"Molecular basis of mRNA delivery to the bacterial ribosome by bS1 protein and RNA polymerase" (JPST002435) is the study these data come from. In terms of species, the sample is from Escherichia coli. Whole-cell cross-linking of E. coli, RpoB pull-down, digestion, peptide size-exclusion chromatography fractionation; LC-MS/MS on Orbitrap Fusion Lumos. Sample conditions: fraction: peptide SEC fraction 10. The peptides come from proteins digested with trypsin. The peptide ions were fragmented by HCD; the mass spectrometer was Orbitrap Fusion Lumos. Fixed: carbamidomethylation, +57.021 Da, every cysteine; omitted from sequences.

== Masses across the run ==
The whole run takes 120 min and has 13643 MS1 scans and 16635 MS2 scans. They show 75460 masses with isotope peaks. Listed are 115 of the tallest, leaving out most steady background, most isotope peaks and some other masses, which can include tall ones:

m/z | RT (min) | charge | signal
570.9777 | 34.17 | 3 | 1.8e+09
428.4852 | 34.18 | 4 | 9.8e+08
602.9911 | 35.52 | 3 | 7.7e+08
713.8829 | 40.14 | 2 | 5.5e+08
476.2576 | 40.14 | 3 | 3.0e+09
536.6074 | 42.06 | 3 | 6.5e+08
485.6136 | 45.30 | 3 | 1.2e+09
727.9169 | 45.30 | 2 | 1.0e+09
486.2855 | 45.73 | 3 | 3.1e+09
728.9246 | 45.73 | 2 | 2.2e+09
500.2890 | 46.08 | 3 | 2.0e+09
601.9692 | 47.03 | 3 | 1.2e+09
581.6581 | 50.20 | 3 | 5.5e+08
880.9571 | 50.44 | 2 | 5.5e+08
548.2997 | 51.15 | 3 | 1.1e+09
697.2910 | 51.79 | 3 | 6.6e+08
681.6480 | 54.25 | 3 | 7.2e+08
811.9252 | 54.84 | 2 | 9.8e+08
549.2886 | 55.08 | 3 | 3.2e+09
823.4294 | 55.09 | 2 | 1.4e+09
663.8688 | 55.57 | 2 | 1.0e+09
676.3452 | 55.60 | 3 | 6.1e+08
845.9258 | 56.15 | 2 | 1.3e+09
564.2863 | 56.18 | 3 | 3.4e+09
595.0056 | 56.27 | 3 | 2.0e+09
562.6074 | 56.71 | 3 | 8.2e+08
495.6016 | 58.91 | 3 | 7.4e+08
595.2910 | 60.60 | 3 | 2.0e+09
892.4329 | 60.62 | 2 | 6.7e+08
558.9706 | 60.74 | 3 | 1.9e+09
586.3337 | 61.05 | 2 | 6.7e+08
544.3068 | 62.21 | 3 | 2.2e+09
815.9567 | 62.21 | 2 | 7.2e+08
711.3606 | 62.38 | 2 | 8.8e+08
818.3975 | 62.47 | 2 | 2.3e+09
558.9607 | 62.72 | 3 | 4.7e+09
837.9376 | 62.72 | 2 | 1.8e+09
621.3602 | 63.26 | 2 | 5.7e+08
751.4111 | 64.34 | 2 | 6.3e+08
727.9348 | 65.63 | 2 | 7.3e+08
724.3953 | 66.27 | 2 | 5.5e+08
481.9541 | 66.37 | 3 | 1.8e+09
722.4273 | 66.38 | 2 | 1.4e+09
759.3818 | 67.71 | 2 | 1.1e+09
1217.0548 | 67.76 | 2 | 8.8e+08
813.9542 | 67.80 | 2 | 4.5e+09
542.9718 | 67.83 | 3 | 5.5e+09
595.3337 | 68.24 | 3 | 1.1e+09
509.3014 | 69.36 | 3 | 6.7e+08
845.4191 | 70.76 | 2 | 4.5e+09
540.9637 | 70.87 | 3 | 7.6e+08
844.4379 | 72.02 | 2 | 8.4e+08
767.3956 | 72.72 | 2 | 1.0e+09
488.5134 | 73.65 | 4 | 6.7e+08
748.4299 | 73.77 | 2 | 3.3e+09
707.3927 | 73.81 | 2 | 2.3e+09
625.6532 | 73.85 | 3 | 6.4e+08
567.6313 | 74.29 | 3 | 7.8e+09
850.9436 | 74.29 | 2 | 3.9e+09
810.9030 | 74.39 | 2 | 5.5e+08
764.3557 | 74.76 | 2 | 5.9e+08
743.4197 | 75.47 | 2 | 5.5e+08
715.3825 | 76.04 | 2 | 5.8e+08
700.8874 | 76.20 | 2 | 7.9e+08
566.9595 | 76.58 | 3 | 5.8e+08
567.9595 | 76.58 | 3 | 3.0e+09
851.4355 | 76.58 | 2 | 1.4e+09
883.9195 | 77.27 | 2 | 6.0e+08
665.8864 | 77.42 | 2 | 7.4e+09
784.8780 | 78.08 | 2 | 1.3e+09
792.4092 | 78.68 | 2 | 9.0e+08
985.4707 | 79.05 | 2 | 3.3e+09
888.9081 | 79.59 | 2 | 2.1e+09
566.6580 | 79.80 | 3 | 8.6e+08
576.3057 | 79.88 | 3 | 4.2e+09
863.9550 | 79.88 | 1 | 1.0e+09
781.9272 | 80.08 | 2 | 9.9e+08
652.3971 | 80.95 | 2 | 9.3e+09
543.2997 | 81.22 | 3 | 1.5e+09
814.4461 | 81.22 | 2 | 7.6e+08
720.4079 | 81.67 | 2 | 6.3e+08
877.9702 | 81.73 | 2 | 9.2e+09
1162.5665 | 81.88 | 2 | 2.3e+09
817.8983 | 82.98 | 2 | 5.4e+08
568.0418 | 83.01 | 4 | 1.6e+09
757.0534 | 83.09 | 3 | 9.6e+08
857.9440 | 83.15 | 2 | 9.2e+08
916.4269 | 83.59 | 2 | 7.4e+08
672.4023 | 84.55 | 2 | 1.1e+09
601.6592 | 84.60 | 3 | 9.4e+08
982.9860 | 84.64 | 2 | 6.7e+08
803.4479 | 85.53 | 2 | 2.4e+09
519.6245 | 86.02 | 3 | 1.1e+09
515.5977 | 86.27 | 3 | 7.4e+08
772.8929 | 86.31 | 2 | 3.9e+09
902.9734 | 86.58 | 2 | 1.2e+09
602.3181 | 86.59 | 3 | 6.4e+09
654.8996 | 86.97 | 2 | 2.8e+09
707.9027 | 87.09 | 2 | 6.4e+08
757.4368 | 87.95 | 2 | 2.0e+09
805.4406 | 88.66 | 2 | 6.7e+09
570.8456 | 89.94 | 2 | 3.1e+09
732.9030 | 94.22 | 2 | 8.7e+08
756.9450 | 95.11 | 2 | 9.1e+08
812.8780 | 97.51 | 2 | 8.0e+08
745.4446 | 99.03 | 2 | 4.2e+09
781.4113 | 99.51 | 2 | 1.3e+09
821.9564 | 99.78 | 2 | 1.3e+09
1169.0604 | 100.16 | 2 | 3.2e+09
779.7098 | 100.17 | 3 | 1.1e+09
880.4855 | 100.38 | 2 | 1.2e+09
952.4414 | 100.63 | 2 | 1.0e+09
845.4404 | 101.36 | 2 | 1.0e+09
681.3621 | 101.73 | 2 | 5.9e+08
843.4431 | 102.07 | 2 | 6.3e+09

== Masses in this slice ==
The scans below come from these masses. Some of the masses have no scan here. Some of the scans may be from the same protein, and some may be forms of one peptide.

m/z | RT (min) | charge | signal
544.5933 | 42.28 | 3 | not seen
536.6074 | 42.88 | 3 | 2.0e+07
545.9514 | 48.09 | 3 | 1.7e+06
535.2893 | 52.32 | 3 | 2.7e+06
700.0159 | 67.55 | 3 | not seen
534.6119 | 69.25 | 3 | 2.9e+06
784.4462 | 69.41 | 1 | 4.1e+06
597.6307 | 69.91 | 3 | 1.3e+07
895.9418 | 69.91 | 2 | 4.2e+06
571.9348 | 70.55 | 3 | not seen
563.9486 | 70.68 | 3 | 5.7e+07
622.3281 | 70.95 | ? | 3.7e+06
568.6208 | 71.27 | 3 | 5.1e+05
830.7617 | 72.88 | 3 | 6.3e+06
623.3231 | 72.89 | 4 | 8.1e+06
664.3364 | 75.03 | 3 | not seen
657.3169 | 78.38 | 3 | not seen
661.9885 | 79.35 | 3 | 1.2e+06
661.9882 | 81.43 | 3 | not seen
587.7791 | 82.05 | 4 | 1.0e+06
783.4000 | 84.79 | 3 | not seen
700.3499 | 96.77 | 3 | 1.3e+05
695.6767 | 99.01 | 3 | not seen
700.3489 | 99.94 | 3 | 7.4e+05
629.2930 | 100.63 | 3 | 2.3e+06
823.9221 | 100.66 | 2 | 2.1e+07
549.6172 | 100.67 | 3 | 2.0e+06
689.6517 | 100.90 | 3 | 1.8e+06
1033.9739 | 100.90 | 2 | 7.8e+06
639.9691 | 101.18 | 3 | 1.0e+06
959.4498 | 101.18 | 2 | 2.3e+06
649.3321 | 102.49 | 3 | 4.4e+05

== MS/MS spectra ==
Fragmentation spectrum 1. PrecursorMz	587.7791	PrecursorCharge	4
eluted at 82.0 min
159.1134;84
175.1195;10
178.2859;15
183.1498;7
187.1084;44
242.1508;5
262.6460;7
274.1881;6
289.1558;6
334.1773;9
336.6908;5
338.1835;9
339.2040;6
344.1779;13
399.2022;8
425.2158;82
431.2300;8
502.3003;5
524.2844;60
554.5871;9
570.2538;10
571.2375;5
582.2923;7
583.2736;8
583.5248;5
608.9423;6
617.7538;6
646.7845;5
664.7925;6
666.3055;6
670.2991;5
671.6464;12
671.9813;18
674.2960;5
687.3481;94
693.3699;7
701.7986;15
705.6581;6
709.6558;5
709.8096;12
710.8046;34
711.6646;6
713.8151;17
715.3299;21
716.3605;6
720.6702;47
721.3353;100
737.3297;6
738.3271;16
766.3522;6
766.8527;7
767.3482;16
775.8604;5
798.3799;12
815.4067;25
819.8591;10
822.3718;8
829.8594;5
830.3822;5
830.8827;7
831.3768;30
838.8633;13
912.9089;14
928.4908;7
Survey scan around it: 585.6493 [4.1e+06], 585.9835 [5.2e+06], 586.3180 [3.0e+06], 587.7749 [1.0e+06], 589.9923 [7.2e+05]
Peptide: SVFPIQSYSGNSELQYVSYR with an aluminium ion in place of three protons (+23.958 Da); the site is not settled
How sure: probable
Protein: DNA-directed RNA polymerase subunit beta (rpoB, P0A8V4)
What each peak is: a2 159.1134, y1 175.1195, b2 187.1084, int. IQ 242.1508, y4 2+ 262.6460, b3 334.1773, y2 338.1835, int. PIQ 339.2040, y5 2+ 344.1779, y6-H2O 2+ 399.2022, y3 425.2158, b4 431.2300, y4 524.2844, precursor-H2O 4+ 583.2736, precursor-NH3 4+ 583.5248, y11 2+ 670.2991, y5 687.3481, y12 2+ 713.8151, y6-NH3 798.3799, y6 815.4067, y14-H2O 2+ 829.8594, y14 2+ 838.8633, y7 928.4908

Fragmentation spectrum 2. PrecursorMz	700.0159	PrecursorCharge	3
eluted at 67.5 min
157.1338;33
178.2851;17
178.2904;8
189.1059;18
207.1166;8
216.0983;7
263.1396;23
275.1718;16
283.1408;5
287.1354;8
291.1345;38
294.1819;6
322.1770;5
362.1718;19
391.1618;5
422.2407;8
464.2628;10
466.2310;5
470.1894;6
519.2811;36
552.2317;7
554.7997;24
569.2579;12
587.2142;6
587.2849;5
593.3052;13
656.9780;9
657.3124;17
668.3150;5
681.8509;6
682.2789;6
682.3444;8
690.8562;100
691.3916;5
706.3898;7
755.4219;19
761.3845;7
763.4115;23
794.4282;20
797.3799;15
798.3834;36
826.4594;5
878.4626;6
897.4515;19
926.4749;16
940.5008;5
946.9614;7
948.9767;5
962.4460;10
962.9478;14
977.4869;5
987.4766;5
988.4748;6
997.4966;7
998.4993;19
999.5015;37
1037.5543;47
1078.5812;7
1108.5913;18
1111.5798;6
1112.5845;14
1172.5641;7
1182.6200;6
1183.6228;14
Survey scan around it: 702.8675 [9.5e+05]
Peptide: KFIEQDPEGQYGLEAAFR
How sure: probable
Protein: DNA-directed RNA polymerase subunit beta (rpoB, P0A8V4)
What each peak is: y4 464.2628, y5 593.3052, y17 3+ 657.3124, b11 2+ 668.3150, y6 706.3898, b6 761.3845, y7 763.4115, y8 926.4749, b8 987.4766, b8 13C 988.4748, b10 1172.5641

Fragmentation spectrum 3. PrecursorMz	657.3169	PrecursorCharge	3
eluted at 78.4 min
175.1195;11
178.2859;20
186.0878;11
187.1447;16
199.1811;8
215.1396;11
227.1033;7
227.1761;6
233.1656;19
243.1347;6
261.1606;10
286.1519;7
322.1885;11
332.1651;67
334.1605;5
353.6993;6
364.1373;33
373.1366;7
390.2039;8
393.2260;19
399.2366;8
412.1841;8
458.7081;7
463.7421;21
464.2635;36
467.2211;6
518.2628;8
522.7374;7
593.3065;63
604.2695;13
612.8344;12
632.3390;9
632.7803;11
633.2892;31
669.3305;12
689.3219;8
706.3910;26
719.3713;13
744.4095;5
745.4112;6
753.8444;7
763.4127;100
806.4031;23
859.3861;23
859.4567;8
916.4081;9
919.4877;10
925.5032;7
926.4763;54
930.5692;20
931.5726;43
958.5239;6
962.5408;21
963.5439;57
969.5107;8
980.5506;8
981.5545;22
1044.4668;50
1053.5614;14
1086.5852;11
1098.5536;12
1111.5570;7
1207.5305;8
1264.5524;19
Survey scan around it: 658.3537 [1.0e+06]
Compared with scan 2, the neutral mass is about 128.10 Da lighter. The peaks in common include that scan's y4, y5, y6, y7 and y8. Shifted by that mass: scan 2's b6 to 633.2892 (b5 here), b8 to 859.3861 (b7 here), b10 to 1044.4668 (b9 here).
Peptide: FIEQDPEGQYGLEAAFR
How sure: secure
Protein: DNA-directed RNA polymerase subunit beta (rpoB, P0A8V4)
What each peak is: y1 175.1195, int. GQ 186.0878, int. IE-CO 215.1396, int. PE 227.1033, a2 233.1656, int. IE 243.1347, b2 261.1606, y2 322.1885, y6 2+ 353.6993, int. EQD 373.1366, b3 390.2039, y3 393.2260, int. PEGQ 412.1841, y8 2+ 463.7421, y4 464.2635, b4 518.2628, y5 593.3065, b5 633.2892, y12 2+ 669.3305, y6 706.3910, y7 763.4127, b7 859.3861, b8 916.4081, y8 926.4763, b9 1044.4668, y10 1111.5570, b10 1207.5305, b11 1264.5524

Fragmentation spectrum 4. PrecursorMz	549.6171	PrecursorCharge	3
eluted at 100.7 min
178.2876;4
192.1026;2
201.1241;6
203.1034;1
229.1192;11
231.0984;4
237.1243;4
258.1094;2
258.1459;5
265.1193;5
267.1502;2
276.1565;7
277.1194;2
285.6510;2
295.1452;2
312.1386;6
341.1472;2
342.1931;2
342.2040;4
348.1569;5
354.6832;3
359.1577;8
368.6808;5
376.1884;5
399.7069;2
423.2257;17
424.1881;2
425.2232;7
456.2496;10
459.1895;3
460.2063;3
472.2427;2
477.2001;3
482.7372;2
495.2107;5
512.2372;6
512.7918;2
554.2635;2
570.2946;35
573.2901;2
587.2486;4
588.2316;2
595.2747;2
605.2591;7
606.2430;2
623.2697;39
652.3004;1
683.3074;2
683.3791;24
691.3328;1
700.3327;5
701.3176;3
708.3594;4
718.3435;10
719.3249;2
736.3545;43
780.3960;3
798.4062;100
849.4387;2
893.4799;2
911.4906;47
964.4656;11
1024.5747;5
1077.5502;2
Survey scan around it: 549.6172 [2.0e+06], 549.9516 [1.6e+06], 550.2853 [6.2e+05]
Peptide: YTTEQILDLFFEK
How sure: secure
Protein: DNA-directed RNA polymerase subunit beta (rpoB, P0A8V4)
What each peak is: int. LD-CO 201.1241, int. TT 203.1034, int. LD 229.1192, int. TE 231.0984, a2 237.1243, int. EQ 258.1094, y2-H2O 258.1459, b2 265.1193, int. FF-CO 267.1502, y2 276.1565, int. FE 277.1194, y4 2+ 285.6510, int. FF 295.1452, int. TEQ-H2O 341.1472, y5 2+ 342.1931, int. ILD 342.2040, b3-H2O 348.1569, int. TEQ 359.1577, int. DLF 376.1884, y6 2+ 399.7069, y3 423.2257, int. FFE 424.1881, y7 2+ 456.2496, int. TTEQ 460.2063, int. TEQI 472.2427, b4-H2O 477.2001, b4 495.2107, y8 2+ 512.7918, y4 570.2946, a5 595.2747, b5-H2O 605.2591, b5-NH3 606.2430, b5 623.2697, y5 683.3791, a6 708.3594, b6-H2O 718.3435, b6-NH3 719.3249, b6 736.3545, y6-H2O 780.3960, y6 798.4062, b7 849.4387, y7-H2O 893.4799, y7 911.4906, b8 964.4656, y8 1024.5747, b9 1077.5502

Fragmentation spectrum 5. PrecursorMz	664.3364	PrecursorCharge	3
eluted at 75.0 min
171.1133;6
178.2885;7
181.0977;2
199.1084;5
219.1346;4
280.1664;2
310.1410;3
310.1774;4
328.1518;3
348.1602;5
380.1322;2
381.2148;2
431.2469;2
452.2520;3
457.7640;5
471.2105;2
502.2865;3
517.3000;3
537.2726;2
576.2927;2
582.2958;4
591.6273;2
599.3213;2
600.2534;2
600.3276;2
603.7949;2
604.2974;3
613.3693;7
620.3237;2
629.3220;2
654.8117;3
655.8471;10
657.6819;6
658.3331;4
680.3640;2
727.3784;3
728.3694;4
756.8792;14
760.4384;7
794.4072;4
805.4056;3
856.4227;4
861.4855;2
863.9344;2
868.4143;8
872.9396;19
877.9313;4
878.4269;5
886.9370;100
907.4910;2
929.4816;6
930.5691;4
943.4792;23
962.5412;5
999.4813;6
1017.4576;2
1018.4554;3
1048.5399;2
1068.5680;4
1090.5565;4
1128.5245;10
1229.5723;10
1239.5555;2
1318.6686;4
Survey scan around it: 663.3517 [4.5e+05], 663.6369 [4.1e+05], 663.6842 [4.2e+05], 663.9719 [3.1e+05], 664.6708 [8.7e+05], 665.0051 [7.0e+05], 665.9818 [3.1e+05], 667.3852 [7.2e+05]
Peptide: RIETLFTNDLDHGPYIS
How sure: secure
Protein: DNA-directed RNA polymerase subunit beta (rpoB, P0A8V4)
What each peak is: y2 219.1346, b7 2+ 431.2469, b9-NH3 2+ 537.2726, b5 613.3693, precursor-H2O 3+ 658.3331, b12 2+ 728.3694, b13 2+ 756.8792, b6 760.4384, b14 2+ 805.4056, b7 861.4855, b15-H2O 2+ 877.9313, b15-NH3 2+ 878.4269, b15 2+ 886.9370, b16 2+ 943.4792, b9 1090.5565, b11 1318.6686

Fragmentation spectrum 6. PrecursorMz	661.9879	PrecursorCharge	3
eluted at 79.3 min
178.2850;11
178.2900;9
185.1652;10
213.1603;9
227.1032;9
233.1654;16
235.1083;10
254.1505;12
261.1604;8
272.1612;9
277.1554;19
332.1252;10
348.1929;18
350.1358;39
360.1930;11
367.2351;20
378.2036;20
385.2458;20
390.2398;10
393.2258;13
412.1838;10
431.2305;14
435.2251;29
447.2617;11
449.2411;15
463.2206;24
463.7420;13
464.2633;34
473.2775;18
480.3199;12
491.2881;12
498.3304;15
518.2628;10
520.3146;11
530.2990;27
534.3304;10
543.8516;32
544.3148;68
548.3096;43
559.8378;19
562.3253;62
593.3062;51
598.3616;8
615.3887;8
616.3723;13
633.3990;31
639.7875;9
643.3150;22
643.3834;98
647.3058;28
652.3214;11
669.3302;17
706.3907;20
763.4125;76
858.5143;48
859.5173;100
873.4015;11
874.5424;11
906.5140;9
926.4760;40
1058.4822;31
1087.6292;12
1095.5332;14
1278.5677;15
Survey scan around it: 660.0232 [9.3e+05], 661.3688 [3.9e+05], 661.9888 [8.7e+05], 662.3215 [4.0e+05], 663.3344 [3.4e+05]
Peptide: unidentified

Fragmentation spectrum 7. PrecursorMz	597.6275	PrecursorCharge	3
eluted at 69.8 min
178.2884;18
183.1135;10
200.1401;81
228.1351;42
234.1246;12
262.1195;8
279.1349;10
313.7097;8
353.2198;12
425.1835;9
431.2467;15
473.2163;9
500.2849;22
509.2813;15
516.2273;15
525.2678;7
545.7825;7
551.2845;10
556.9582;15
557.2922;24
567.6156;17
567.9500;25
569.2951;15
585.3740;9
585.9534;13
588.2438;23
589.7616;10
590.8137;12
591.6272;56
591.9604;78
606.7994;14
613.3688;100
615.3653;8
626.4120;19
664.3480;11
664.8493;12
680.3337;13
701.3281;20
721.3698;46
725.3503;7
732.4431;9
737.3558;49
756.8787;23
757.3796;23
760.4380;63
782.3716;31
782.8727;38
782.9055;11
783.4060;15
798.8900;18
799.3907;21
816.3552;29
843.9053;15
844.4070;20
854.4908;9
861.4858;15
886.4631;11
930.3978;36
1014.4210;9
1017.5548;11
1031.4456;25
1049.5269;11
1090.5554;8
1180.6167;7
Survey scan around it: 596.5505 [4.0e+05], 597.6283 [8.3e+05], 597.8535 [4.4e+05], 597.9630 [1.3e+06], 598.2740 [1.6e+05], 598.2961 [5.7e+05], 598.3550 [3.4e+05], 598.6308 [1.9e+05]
Compared with scan 5, this peptide measures about 200.13 Da lighter. Shared peaks include that scan's b5, b6, b7, b7 2+, b9 and b13 2+.
Peptide: RIETLFTNDLDHGPY
How sure: secure
Protein: DNA-directed RNA polymerase subunit beta (rpoB, P0A8V4)
What each peak is: y2 279.1349, b7 2+ 431.2467, y4 473.2163, b4 500.2849, y9 2+ 516.2273, b9 2+ 545.7825, a5 585.3740, y5 588.2438, y10 2+ 589.7616, precursor-H2O 3+ 591.6272, precursor-NH3 3+ 591.9604, b5 613.3688, y6 701.3281, a6 732.4431, b13 2+ 756.8787, b13 2+ 13C 757.3796, b6 760.4380, y7 816.3552, b7 861.4858, y8 930.3978, y9-NH3 1014.4210, y9 1031.4456, b9 1090.5554

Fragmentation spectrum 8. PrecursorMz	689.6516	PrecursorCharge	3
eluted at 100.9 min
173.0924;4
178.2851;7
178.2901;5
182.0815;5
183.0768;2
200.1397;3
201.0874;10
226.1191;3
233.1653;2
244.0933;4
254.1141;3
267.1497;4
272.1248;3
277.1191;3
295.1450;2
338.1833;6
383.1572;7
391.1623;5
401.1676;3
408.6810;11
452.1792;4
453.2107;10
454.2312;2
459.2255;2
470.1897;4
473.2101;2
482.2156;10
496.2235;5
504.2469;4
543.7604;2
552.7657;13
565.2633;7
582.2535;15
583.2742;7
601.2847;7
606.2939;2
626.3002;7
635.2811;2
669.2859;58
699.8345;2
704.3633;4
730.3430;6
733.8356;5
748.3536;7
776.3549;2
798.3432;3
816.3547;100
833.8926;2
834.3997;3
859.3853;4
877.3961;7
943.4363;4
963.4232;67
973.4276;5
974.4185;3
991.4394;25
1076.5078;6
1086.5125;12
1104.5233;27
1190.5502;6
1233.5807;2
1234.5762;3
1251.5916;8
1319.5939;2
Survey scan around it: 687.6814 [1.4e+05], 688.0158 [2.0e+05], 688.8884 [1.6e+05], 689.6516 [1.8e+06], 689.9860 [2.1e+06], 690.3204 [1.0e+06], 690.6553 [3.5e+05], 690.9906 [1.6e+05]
Peptide: EAAESLFENLFFSEDRY
How sure: secure
Protein: DNA-directed RNA polymerase subunit beta (rpoB, P0A8V4)
What each peak is: a2 173.0924, y1 182.0815, b2-H2O 183.0768, b2 201.0874, int. EN 244.0933, b3-H2O 254.1141, int. FF-CO 267.1497, b3 272.1248, int. FE 277.1191, int. FF 295.1450, y2 338.1833, b4-H2O 383.1572, int. FEN 391.1623, b4 401.1676, y6 2+ 408.6810, y3 453.2107, b5-H2O 470.1897, y7-H2O 2+ 473.2101, y7 2+ 482.2156, int. LFEN 504.2469, y4 582.2535, b6-H2O 583.2742, b6 601.2847, y5 669.2859, b7-H2O 730.3430, y11 2+ 733.8356, b7 748.3536, y6-H2O 798.3432, y6 816.3547, y13 2+ 833.8926, y13 2+ 13C 834.3997, b8-H2O 859.3853, b8 877.3961, b16 2+ 943.4363, y7 963.4232, b9-H2O 973.4276, b9-NH3 974.4185, b9 991.4394, y8 1076.5078, b10-H2O 1086.5125, b10 1104.5233, y9 1190.5502, b11-H2O 1233.5807, b11-NH3 1234.5762, b11 1251.5916, y10 1319.5939

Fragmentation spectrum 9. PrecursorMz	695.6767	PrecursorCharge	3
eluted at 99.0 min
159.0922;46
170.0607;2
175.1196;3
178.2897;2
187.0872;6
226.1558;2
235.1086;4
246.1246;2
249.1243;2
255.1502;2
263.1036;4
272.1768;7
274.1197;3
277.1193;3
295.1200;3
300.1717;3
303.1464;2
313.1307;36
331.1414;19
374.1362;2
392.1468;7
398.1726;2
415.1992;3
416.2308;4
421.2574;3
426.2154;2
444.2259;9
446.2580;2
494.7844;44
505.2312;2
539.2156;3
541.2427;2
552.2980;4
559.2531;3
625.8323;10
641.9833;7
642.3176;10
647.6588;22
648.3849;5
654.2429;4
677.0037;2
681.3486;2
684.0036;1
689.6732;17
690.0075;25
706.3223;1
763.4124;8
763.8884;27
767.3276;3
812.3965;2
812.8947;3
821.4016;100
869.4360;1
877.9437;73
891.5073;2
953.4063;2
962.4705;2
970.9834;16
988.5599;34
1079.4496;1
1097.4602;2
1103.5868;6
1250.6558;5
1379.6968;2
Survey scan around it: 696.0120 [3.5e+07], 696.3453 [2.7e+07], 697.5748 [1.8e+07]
Peptide: GSWLDFEFDPKDNLFVR
How sure: secure
Protein: DNA-directed RNA polymerase subunit beta (rpoB, P0A8V4)
What each peak is: immonium W 159.0922, y1 175.1196, int. PK 226.1558, int. DF-CO 235.1086, int. SW-CO 246.1246, int. FE-CO 249.1243, int. DF 263.1036, int. WL-CO 272.1768, int. SW 274.1197, int. FE 277.1193, int. WL 300.1717, a3 303.1464, b3-H2O 313.1307, b3 331.1414, int. DFE-H2O 374.1362, int. DFE 392.1468, int. WLD 415.1992, a4 416.2308, y3 421.2574, b4-H2O 426.2154, b4 444.2259, y7 2+ 446.2580, y8 2+ 494.7844, int. LDFE 505.2312, int. DFEF 539.2156, b5-H2O 541.2427, y9 2+ 552.2980, b5 559.2531, y10 2+ 625.8323, y15 3+ 647.6588, y5 648.3849, y11-H2O 2+ 681.3486, precursor-H2O 3+ 689.6732, precursor-NH3 3+ 690.0075, b6 706.3223, y6 763.4124, y12 2+ 763.8884, y13-H2O 2+ 812.3965, y13-NH3 2+ 812.8947, y13 2+ 821.4016, y14-NH3 2+ 869.4360, y14 2+ 877.9437, y7 891.5073, y15-NH3 2+ 962.4705, y15 2+ 970.9834, y8 988.5599, b9-H2O 1079.4496, b9 1097.4602, y9 1103.5868, y10 1250.6558, y11 1379.6968

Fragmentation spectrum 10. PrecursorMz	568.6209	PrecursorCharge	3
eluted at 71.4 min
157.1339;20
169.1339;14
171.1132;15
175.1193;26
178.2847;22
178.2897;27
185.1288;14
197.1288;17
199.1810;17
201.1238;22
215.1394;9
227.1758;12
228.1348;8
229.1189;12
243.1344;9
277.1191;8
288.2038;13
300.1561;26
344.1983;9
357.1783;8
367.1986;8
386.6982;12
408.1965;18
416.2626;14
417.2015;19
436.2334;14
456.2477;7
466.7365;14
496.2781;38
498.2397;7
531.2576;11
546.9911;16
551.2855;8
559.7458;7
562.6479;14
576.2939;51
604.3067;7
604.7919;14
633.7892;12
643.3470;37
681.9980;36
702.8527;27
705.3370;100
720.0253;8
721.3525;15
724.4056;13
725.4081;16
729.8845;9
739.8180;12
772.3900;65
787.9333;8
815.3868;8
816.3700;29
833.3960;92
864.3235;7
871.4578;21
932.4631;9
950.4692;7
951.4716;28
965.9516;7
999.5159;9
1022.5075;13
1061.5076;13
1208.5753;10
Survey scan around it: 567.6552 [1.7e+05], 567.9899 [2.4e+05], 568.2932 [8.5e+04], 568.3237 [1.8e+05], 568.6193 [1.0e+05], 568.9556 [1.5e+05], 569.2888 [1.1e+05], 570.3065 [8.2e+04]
Peptide: unassigned

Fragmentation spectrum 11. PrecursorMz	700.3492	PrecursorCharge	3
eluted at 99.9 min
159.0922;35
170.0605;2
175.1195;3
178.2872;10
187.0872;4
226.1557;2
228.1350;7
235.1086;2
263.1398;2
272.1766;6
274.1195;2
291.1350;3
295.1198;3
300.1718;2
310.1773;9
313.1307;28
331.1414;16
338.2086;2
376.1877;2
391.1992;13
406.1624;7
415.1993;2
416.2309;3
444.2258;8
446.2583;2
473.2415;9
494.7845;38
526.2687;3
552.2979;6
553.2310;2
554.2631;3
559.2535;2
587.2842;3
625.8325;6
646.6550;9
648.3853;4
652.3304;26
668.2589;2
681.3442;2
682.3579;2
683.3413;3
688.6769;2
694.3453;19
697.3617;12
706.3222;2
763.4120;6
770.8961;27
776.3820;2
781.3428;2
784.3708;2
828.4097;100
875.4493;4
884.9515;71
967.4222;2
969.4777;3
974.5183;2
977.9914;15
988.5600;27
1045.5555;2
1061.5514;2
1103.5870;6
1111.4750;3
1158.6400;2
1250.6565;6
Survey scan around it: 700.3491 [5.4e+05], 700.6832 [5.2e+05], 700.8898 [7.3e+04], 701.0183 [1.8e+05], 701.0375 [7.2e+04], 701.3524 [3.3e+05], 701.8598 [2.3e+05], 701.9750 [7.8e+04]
Against scan 9, the neutral mass is about 14.02 Da heavier. Shared peaks include that scan's y6, y7 2+, y8, y8 2+, y9, y9 2+, y10 and y10 2+. Moved by the same mass, divided by the ion's charge: that scan's b9 to 1111.4750, y12 2+ to 770.8961, y13 2+ to 828.4097, y14 2+ to 884.9515, y15 2+ to 977.9914.
Peptide: GSWLDFE(me)FDPKDNLFVR
How sure: probable
Protein: DNA-directed RNA polymerase subunit beta (rpoB, P0A8V4)
What each peak is: immonium W 159.0922, y1 175.1195, int. PK 226.1557, int. NL 228.1350, int. FE(me)-CO 263.1398, int. WL-CO 272.1766, int. SW 274.1195, int. FE(me) 291.1350, int. WL 300.1718, b3-H2O 313.1307, b3 331.1414, int. LDF 376.1877, int. DFE(me) 406.1624, int. WLD 415.1993, a4 416.2309, b4 444.2258, y7 2+ 446.2583, y8 2+ 494.7845, y9 2+ 552.2979, int. DFE(me)F 553.2310, b5 559.2535, y10 2+ 625.8325, y5 648.3853, y15 3+ 652.3304, y16 3+ 681.3442, precursor-H2O 3+ 694.3453, y11 2+ 697.3617, b6 706.3222, y6 763.4120, y12 2+ 770.8961, y13 2+ 828.4097, y14 2+ 884.9515, y15-NH3 2+ 969.4777, y15 2+ 977.9914, y8 988.5600, y9 1103.5870, b9 1111.4750, y10 1250.6565

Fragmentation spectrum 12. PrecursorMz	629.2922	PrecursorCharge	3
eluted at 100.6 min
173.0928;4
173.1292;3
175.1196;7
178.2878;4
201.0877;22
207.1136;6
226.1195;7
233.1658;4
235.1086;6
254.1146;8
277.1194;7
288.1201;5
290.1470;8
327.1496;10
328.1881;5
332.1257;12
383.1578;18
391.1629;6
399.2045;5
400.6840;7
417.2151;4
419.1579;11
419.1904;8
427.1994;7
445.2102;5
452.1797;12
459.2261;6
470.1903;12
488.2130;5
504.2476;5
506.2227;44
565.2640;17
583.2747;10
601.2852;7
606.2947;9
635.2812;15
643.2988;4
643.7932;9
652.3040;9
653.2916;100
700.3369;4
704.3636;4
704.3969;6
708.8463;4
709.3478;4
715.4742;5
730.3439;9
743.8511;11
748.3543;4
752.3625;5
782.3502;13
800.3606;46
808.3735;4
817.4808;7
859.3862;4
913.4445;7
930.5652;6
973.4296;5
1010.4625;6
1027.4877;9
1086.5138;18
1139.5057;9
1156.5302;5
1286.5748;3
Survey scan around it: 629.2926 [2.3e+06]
Peptide: EAAE(-h2o)SLFENLFFSEDR
How sure: uncertain
Lower-ranked matches: EAAES(-h2o)LFENLFFSEDR [outside chance]; E(-h2o)AAESLFENLFFSEDR [outside chance]
The peaks do not settle the modification site.
Protein: DNA-directed RNA polymerase subunit beta (rpoB, P0A8V4)
What each peak is (first sequence): a2 173.0928, y1 175.1196, b2 201.0877, int. FS-CO 207.1136, int. FS 235.1086, b3-H2O 254.1146, int. FE 277.1194, y2 290.1470, y5 2+ 327.1496, b4 383.1578, int. FEN 391.1629, y6 2+ 400.6840, y3 419.1904, b5-H2O 452.1797, int. E(-h2o)SLF 459.2261, b5 470.1903, y4-H2O 488.2130, int. LFEN 504.2476, y4 506.2227, b6-H2O 565.2640, b6 583.2747, y5-H2O 635.2812, y10-H2O 2+ 643.2988, y10-NH3 2+ 643.7932, y10 2+ 652.3040, y5 653.2916, y11-NH3 2+ 700.3369, y11 2+ 708.8463, y11 2+ 13C 709.3478, b7 730.3439, y12-NH3 2+ 743.8511, y12 2+ 752.3625, y6-H2O 782.3502, y6 800.3606, b8 859.3862, y7 913.4445, b9 973.4296, y8-NH3 1010.4625, y8 1027.4877, b10 1086.5138, y9-NH3 1139.5057, y9 1156.5302, y10-NH3 1286.5748

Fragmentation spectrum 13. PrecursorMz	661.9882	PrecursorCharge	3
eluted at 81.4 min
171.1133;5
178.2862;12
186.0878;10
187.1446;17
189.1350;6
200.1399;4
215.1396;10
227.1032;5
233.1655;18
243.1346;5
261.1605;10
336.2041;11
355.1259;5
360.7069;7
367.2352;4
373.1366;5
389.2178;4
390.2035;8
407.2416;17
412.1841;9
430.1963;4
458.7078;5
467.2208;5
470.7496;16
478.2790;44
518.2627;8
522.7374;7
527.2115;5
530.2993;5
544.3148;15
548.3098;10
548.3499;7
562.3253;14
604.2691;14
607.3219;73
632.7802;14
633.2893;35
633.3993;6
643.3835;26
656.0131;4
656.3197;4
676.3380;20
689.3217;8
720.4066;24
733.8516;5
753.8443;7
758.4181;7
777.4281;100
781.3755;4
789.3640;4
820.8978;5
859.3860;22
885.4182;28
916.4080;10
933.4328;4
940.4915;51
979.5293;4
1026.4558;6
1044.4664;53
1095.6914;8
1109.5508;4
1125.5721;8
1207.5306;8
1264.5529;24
Compared with scan 3, this peptide measures about 14.01 Da heavier. Recurring here: scan 3's b3, b4, b5, b7, b8, b9, b10 and b11. Moved by the same mass: that scan's y1 to 189.1350, y2 to 336.2041, y3 to 407.2416, y4 to 478.2790, y5 to 607.3219.
Peptide: FIEQDPEGQYGLEAAFR(me)
How sure: probable
Protein: DNA-directed RNA polymerase subunit beta (rpoB, P0A8V4)
What each peak is: int. GL 171.1133, int. GQ 186.0878, y1 189.1350, int. IE-CO 215.1396, int. PE 227.1032, a2 233.1655, int. IE 243.1346, b2 261.1605, y2 336.2041, int. EQD-H2O 355.1259, y6 2+ 360.7069, int. EQD 373.1366, y7 2+ 389.2178, b3 390.2035, y3 407.2416, int. PEGQ 412.1841, y8 2+ 470.7496, y4 478.2790, b4 518.2627, y5 607.3219, b5 633.2893, precursor-NH3 3+ 656.3197, y12 2+ 676.3380, y6 720.4066, y13 2+ 733.8516, y7 777.4281, y14-NH3 2+ 789.3640, b7 859.3860, b8 916.4080, y8 940.4915, b9-H2O 1026.4558, b9 1044.4664, y10 1125.5721, b10 1207.5306, b11 1264.5529

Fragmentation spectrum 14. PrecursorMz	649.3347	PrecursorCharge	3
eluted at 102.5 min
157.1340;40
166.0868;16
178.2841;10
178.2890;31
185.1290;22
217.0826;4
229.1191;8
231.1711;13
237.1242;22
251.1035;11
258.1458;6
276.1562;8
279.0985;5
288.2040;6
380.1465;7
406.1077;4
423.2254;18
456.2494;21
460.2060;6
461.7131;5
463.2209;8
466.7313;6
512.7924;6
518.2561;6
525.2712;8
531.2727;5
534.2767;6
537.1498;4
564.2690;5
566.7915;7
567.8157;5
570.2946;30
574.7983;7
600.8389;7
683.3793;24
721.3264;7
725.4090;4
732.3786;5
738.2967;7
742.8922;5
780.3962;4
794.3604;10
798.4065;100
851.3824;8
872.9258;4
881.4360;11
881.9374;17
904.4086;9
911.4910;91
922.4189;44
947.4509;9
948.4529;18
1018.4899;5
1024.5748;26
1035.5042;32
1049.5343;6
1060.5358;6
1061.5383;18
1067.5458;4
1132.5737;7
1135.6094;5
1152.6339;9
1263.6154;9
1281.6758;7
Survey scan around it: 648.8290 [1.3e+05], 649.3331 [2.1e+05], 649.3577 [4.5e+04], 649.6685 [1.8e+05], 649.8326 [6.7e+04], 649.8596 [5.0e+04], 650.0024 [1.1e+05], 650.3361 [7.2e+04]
Relative to scan 4, the neutral mass is about 299.15 Da heavier. The peaks in common include that scan's y3, y4, y5, y6, y7, y7 2+, y8 and y8 2+. Moved by the same mass: scan 4's b2 to 564.2690 (b5 here), b4 to 794.3604 (b7 here), b5 to 922.4189 (b8 here), b6 to 1035.5042 (b9 here), b8 to 1263.6154 (b11 here).
Peptide: ALN(deam)YTTEQILDLFFEK
How sure: probable
Protein: DNA-directed RNA polymerase subunit beta (rpoB, P0A8V4)
What each peak is: a2 157.1340, b2 185.1290, int. LN(deam) 229.1191, int. N(deam)Y-CO 251.1035, y2-H2O 258.1458, y2 276.1562, int. N(deam)Y 279.0985, int. N(deam)YT 380.1465, y3 423.2254, y7 2+ 456.2494, int. TTEQ 460.2060, b4 463.2209, y8 2+ 512.7924, b5 564.2690, y9-H2O 2+ 567.8157, y4 570.2946, y5 683.3793, y6-H2O 780.3962, b7 794.3604, y6 798.4065, y14-NH3 2+ 872.9258, y14 2+ 881.4360, y14 2+ 13C 881.9374, b8-H2O 904.4086, y7 911.4910, b8 922.4189, y8 1024.5748, b9 1035.5042, y9-NH3 1135.6094, y9 1152.6339, b11 1263.6154, y10 1281.6758

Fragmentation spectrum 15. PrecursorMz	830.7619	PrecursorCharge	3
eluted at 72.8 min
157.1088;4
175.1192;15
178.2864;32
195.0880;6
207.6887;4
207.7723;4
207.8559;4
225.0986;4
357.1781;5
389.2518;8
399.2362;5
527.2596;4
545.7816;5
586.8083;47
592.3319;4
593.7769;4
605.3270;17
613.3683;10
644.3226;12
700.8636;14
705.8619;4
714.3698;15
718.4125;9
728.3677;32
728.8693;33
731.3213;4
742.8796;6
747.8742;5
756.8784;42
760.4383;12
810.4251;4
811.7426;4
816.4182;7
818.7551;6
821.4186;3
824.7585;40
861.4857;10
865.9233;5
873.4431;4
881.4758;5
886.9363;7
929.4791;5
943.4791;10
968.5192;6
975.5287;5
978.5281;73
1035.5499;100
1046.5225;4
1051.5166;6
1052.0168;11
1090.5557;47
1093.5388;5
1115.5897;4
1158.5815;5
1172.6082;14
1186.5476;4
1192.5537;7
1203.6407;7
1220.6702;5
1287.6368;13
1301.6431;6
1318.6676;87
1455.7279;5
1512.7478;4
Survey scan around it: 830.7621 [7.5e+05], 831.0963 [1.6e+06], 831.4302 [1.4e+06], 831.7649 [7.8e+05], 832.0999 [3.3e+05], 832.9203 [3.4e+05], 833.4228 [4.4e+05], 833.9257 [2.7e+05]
Against scan 5, this peptide measures about 499.28 Da heavier. Recurring here: that scan's b6, b7, b9, b11, b12 2+, b13 2+, b15 2+ and b16 2+. Moved by the same mass: that scan's y2 to 718.4125 (y6 here).
Peptide: RIETLFTNDLDHGPYISETLR
How sure: secure
Protein: DNA-directed RNA polymerase subunit beta (rpoB, P0A8V4)
What each peak is: y1-H2O 157.1088, y1 175.1192, int. HG 195.0880, y3 389.2518, b3 399.2362, b9 2+ 545.7816, y10 2+ 586.8083, y5 605.3270, b5 613.3683, y11 2+ 644.3226, y12 2+ 700.8636, y6 718.4125, b12 2+ 728.3677, b12 2+ 13C 728.8693, b13-H2O 2+ 747.8742, b13 2+ 756.8784, b6 760.4383, precursor-H2O 3+ 824.7585, b7 861.4857, y15 2+ 865.9233, y7 881.4758, b15 2+ 886.9363, b16 2+ 943.4791, b8 975.5287, y8 978.5281, y9 1035.5499, y18 2+ 1046.5225, b18 2+ 1051.5166, b18 2+ 13C 1052.0168, b9 1090.5557, b20 2+ 1158.5815, y10 1172.6082, b10 1203.6407, y11 1287.6368, b11-NH3 1301.6431, b11 1318.6676, b12 1455.7279, b13 1512.7478

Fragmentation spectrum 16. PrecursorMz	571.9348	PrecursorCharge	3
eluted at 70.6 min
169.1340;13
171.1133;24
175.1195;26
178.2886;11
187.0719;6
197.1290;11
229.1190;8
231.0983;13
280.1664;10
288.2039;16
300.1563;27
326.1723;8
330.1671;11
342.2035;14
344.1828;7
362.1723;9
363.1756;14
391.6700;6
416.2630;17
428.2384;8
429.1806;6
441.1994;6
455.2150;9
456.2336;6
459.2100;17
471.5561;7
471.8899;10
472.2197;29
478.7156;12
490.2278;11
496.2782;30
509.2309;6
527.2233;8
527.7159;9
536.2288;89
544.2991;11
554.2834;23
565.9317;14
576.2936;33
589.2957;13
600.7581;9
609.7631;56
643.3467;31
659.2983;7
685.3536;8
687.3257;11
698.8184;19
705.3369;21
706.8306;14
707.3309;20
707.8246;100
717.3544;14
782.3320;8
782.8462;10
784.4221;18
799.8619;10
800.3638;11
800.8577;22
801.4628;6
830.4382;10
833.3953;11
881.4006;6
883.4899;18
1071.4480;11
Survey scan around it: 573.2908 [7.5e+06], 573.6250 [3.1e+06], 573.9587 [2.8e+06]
Peptide: LGEPVFDVQECQIR with an aluminium ion in place of three protons (+23.958 Da) (unlocalised)
How sure: probable
Protein: DNA-directed RNA polymerase subunit beta (rpoB, P0A8V4)
What each peak is: int. PV-CO 169.1340, b2 171.1133, y1 175.1195, int. GE 187.0719, int. PV 197.1290, y2 288.2039, b3 300.1563, int. EPV 326.1723, y3 416.2630, y11 3+ 472.2197, b5 496.2782, y8-H2O 2+ 527.2233, y8-NH3 2+ 527.7159, y8 2+ 536.2288, precursor-H2O 3+ 565.9317, y4 576.2936, y9-H2O 2+ 600.7581, y9 2+ 609.7631, b6 643.3467, y10 2+ 659.2983, y5-H2O 687.3257, y11-H2O 2+ 698.8184, y5 705.3369, y11 2+ 707.8246, b7 782.3320, y13 2+ 800.8577, y6 833.3953, b8 881.4006, y8 1071.4480

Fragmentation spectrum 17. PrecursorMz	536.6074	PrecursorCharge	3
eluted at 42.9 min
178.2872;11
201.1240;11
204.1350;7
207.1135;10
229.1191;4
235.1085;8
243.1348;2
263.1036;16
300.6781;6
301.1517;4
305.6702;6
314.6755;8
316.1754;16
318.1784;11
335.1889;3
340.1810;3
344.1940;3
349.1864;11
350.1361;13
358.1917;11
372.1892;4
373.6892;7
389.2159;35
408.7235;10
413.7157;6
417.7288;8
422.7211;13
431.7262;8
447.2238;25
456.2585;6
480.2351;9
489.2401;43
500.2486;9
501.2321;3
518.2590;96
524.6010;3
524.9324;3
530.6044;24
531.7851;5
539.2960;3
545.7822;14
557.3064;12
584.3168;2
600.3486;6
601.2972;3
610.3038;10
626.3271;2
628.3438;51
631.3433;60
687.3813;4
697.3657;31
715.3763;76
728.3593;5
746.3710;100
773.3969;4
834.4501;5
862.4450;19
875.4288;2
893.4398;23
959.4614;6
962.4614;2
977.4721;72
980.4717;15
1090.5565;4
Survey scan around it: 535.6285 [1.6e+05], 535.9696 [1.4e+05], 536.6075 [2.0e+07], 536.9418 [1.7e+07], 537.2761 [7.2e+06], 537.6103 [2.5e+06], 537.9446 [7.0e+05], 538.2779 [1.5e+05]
Peptide: LRGETASFDIEANGK
How sure: secure
Protein: DNA-directed RNA polymerase subunit beta (rpoB, P0A8V4)
What each peak is: int. DI-CO 201.1240, y2 204.1350, int. SF-CO 207.1135, int. DI 229.1191, int. SF 235.1085, int. IE 243.1348, int. FD 263.1036, y3-NH3 301.1517, b6-H2O 2+ 305.6702, b6 2+ 314.6755, y6 2+ 316.1754, y3 318.1784, b7-H2O 2+ 349.1864, int. SFD 350.1361, b7 2+ 358.1917, y4-NH3 372.1892, y7 2+ 373.6892, y4 389.2159, b8-H2O 2+ 422.7211, b8 2+ 431.7262, y8 2+ 447.2238, b4 456.2585, b9-H2O 2+ 480.2351, b9 2+ 489.2401, y5-H2O 500.2486, y5-NH3 501.2321, y5 518.2590, precursor-H2O 3+ 530.6044, b5-H2O 539.2960, b10 2+ 545.7822, b5 557.3064, a6 600.3486, b11-H2O 2+ 601.2972, b11 2+ 610.3038, b6 628.3438, y6 631.3433, a7 687.3813, b7-H2O 697.3657, b7 715.3763, y7-H2O 728.3593, y7 746.3710, a8 834.4501, b8 862.4450, y8-H2O 875.4288, y8 893.4398, b9-H2O 959.4614, y9-H2O 962.4614, b9 977.4721, y9 980.4717, b10 1090.5565

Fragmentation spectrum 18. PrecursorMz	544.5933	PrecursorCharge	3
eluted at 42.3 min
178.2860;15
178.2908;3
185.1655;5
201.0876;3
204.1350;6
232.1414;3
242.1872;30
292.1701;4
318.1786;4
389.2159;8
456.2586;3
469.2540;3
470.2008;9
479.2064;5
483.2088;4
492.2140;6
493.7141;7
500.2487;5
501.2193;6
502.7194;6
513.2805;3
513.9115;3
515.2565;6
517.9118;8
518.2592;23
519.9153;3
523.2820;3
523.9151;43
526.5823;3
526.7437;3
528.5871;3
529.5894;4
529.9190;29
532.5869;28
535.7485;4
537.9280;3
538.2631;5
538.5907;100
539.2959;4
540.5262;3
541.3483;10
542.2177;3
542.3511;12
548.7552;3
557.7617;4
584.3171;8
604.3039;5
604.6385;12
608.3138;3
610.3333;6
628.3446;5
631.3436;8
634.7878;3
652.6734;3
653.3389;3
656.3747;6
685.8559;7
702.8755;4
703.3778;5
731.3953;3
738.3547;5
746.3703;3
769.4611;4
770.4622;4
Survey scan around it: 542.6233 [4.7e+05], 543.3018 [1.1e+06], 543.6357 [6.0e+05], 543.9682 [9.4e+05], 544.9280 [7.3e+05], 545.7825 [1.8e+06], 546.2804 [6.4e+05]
Against scan 17, the neutral mass is about 23.96 Da heavier. Recurring here: that scan's b4, b6, y2, y3, y4, y5 and y6. Moved by the same mass, divided by the ion's charge: that scan's b9 2+ to 501.2193, b10 2+ to 557.7617.
Peptide: LRGETASFDIEANGK + an aluminium ion in place of three protons (+23.958 Da) (site open)
How sure: probable
Protein: DNA-directed RNA polymerase subunit beta (rpoB, P0A8V4)
What each peak is: y2 204.1350, y3 318.1786, y4 389.2159, b4 456.2586, b9-H2O 2+ 492.2140, y9-H2O 2+ 493.7141, y5-H2O 500.2487, b9 2+ 501.2193, y9 2+ 502.7194, y5 518.2592, precursor-H2O 3+ 538.5907, b5-H2O 539.2959, b10-H2O 2+ 548.7552, b10 2+ 557.7617, b6-H2O 610.3333, b6 628.3446, y6 631.3436

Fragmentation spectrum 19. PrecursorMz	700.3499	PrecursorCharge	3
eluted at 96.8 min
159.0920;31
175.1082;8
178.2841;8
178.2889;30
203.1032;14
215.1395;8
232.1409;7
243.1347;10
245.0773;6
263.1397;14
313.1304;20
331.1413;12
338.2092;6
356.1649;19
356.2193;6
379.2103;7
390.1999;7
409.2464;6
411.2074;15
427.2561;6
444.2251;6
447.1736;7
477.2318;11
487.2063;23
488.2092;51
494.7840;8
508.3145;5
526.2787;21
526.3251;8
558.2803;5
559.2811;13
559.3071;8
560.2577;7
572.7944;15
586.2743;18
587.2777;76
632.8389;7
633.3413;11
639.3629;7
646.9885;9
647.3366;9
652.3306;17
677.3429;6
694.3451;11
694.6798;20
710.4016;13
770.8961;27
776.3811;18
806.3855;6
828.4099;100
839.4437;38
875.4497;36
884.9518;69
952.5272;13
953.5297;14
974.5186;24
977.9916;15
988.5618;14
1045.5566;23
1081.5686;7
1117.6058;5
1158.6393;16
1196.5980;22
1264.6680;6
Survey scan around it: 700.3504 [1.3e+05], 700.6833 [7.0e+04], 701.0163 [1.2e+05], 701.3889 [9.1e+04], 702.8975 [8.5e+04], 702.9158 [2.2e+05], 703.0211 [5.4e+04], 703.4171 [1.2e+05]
Peptide: no reliable match

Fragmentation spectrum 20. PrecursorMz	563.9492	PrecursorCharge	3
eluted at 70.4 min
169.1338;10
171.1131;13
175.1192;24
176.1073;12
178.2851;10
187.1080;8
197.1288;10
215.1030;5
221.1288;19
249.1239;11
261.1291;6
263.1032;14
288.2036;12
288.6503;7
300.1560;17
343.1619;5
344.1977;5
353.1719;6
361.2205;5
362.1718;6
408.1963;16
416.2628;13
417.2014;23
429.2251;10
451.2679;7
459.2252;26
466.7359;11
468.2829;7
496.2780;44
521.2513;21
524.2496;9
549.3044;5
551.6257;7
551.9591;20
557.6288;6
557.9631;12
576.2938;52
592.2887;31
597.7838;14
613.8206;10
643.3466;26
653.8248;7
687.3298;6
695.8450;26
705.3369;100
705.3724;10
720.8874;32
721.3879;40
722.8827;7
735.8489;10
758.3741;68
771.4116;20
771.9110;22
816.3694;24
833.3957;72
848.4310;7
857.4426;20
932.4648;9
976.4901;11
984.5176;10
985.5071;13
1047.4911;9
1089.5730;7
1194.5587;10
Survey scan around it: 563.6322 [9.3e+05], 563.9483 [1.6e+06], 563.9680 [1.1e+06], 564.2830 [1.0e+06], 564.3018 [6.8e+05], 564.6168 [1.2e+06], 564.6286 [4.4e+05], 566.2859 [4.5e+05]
Against scan 16, the neutral mass is about 23.96 Da lighter. The peaks in common include that scan's b5, b6, y1, y2, y3, y4, y5 and y6. Shifted by that mass, divided by the ion's charge: that scan's b7 to 758.3741, b8 to 857.4426, y8 to 1047.4911, y8 2+ to 524.2496, y9 2+ to 597.7838.
Peptide: LGEPVFDVQECQIR
How sure: secure
Protein: DNA-directed RNA polymerase subunit beta (rpoB, P0A8V4)
What each peak is: int. PV-CO 169.1338, b2 171.1131, y1 175.1192, int. DV-CO 187.1080, int. PV 197.1288, int. DV 215.1030, int. FD 263.1032, y2 288.2036, y4 2+ 288.6503, b3 300.1560, int. DVQ 343.1619, int. PVF 344.1977, y5 2+ 353.1719, int. VFD 362.1718, y6-H2O 2+ 408.1963, y3 416.2628, y6 2+ 417.2014, int. PVFD 459.2252, y7 2+ 466.7359, a5 468.2829, b5 496.2780, y8 2+ 524.2496, y4 576.2938, y9 2+ 597.7838, b6 643.3466, y5-H2O 687.3298, y11 2+ 695.8450, y5 705.3369, b7 758.3741, y6-NH3 816.3694, y6 833.3957, b8 857.4426, y7 932.4648, b9 985.5071, y8 1047.4911, y9 1194.5587

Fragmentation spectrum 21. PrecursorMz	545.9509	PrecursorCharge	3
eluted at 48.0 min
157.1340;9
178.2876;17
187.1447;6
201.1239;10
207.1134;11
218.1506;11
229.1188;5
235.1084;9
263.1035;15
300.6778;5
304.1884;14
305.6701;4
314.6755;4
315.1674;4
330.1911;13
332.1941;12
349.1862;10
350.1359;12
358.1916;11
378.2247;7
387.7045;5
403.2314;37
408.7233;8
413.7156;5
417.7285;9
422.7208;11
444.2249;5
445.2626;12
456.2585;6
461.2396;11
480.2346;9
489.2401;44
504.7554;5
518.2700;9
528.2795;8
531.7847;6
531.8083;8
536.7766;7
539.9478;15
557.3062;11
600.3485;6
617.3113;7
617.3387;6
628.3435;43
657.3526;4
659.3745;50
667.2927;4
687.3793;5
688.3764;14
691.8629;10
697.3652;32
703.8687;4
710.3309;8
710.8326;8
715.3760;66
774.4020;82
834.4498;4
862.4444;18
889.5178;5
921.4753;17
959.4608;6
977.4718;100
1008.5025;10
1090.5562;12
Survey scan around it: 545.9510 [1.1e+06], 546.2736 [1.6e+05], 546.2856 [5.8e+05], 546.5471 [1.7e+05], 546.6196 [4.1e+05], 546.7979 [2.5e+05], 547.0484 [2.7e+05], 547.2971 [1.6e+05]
Peptide: no reliable match

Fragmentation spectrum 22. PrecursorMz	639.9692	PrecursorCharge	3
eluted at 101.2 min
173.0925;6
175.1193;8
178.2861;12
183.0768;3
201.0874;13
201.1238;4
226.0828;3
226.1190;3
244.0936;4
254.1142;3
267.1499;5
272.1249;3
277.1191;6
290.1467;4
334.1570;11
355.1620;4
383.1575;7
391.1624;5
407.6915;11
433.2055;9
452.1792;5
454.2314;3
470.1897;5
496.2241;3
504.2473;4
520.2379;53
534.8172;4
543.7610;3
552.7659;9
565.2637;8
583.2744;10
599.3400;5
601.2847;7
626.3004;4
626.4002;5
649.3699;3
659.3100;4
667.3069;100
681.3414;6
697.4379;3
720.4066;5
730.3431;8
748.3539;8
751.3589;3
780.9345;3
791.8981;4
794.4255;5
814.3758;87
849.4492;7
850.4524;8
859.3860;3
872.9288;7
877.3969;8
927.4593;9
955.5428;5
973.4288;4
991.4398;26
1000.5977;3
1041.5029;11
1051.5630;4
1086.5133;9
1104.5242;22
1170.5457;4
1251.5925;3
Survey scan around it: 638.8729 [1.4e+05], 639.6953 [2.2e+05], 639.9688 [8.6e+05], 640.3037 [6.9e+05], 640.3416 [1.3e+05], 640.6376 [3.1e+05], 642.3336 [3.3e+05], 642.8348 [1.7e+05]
Against scan 8, this peptide measures about 149.05 Da lighter. Recurring here: scan 8's b2, b3, b6, b7, b8, b9, b10 and b11. Shifted by that mass, divided by the ion's charge: that scan's y4 to 433.2055 (y3 here), y5 to 520.2379 (y4 here), y6 to 667.3069 (y5 here), y6 2+ to 334.1570 (y5 2+ here), y7 to 814.3758 (y6 here).
Peptide: EAAESLFENLFFSE(me)DR
How sure: probable
Protein: DNA-directed RNA polymerase subunit beta (rpoB, P0A8V4)
What each peak is: a2 173.0925, y1 175.1193, b2-H2O 183.0768, b2 201.0874, int. SL 201.1238, int. EN-H2O 226.0828, int. EN 244.0936, b3-H2O 254.1142, b3 272.1249, int. FE 277.1191, y2 290.1467, y5 2+ 334.1570, b4-H2O 383.1575, int. FEN 391.1624, y6 2+ 407.6915, y3 433.2055, b5-H2O 470.1897, int. LFEN 504.2473, y4 520.2379, b6-H2O 583.2744, b6 601.2847, y10 2+ 659.3100, y5 667.3069, b7-H2O 730.3431, b7 748.3539, y6 814.3758, b8-H2O 859.3860, b8 877.3969, y7 927.4593, b9-H2O 973.4288, b9 991.4398, y8 1041.5029, b10-H2O 1086.5133, b10 1104.5242, y9 1170.5457, b11 1251.5925

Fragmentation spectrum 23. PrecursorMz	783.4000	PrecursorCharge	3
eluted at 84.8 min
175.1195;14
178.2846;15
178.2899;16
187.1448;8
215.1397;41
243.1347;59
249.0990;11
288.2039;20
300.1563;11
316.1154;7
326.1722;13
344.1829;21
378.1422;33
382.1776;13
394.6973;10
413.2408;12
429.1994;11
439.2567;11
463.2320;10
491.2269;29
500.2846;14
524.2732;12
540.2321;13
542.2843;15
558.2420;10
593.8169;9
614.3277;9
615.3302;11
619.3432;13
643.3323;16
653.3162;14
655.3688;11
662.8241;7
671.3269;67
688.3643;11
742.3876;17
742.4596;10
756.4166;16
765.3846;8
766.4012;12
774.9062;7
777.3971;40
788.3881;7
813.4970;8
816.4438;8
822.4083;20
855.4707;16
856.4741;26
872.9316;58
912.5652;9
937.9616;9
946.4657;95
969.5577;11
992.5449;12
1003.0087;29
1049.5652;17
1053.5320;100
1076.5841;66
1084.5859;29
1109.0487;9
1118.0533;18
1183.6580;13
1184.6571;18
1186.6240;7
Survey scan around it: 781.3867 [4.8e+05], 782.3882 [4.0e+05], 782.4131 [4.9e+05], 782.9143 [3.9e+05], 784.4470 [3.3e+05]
Peptide: IETLFTNDLDHGPYISE(me)TLR
How sure: favoured
Protein: DNA-directed RNA polymerase subunit beta (rpoB, P0A8V4), if the peptide is right
What each peak is: y1 175.1195, a2 215.1397, b2 243.1347, y2 288.2039, b3-H2O 326.1722, b3 344.1829, b4-H2O 439.2567, y10 2+ 593.8169, y5 619.3432, y13 2+ 765.3846, precursor-H2O 3+ 777.3971, y14 2+ 822.4083, y15 2+ 872.9316, y16-NH3 2+ 937.9616, y16 2+ 946.4657, y8 992.5449, y17 2+ 1003.0087, y9 1049.5652, y18 2+ 1053.5320, y19-H2O 2+ 1109.0487, y19 2+ 1118.0533, y10 1186.6240

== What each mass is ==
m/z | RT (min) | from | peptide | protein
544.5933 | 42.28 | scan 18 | LRGETASFDIEANGK with an aluminium ion in place of three protons (+23.958 Da) (unlocalised) | rpoB
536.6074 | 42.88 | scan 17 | LRGETASFDIEANGK | rpoB
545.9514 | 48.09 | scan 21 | unknown | -
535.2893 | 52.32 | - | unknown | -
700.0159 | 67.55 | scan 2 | KFIEQDPEGQYGLEAAFR | rpoB
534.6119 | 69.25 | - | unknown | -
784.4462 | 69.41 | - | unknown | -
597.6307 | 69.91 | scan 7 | RIETLFTNDLDHGPY | rpoB
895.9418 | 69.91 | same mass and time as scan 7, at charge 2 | RIETLFTNDLDHGPY | rpoB
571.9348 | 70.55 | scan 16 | LGEPVFDVQECQIR plus an aluminium ion in place of three protons (+23.958 Da), site not determined | rpoB
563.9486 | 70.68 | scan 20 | LGEPVFDVQECQIR | rpoB
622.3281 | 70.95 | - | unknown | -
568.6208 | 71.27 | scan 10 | unknown | -
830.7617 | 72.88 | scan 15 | RIETLFTNDLDHGPYISETLR | rpoB
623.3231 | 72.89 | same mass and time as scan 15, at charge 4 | RIETLFTNDLDHGPYISETLR | rpoB
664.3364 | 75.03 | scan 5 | RIETLFTNDLDHGPYIS | rpoB
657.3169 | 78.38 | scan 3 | FIEQDPEGQYGLEAAFR | rpoB
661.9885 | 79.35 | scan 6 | unknown | -
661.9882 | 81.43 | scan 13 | FIEQDPEGQYGLEAAFR(me) | rpoB
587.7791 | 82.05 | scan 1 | SVFPIQSYSGNSELQYVSYR and an aluminium ion in place of three protons (+23.958 Da), position not fixed by the fragments | rpoB
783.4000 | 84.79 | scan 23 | IETLFTNDLDHGPYISE(me)TLR (uncertain) | rpoB, if the peptide is right
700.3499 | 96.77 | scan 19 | unknown | -
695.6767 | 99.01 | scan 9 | GSWLDFEFDPKDNLFVR | rpoB
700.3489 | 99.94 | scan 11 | GSWLDFE(me)FDPKDNLFVR | rpoB
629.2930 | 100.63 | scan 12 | EAAE(-h2o)SLFENLFFSEDR (site uncertain) | rpoB
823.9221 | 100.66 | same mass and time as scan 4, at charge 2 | YTTEQILDLFFEK | rpoB
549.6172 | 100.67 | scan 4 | YTTEQILDLFFEK | rpoB
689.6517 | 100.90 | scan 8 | EAAESLFENLFFSEDRY | rpoB
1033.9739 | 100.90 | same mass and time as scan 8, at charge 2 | EAAESLFENLFFSEDRY | rpoB
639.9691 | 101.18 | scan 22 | EAAESLFENLFFSE(me)DR | rpoB
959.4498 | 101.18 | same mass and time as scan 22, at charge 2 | EAAESLFENLFFSE(me)DR | rpoB
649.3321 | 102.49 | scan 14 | ALN(deam)YTTEQILDLFFEK | rpoB

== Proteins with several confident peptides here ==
- Scans 1, 2, 3, 4, 5, 7, 8, 9, 11, 12, 13, 14, 15, 16, 17, 18, 20 and 22: 13 peptides of DNA-directed RNA polymerase subunit beta (rpoB, P0A8V4). These scans cover residues 37-88, 181-197, 212-227, 246-260, 332-352 and 379-395 of its 1342 residues. Scan 23 may belong here too.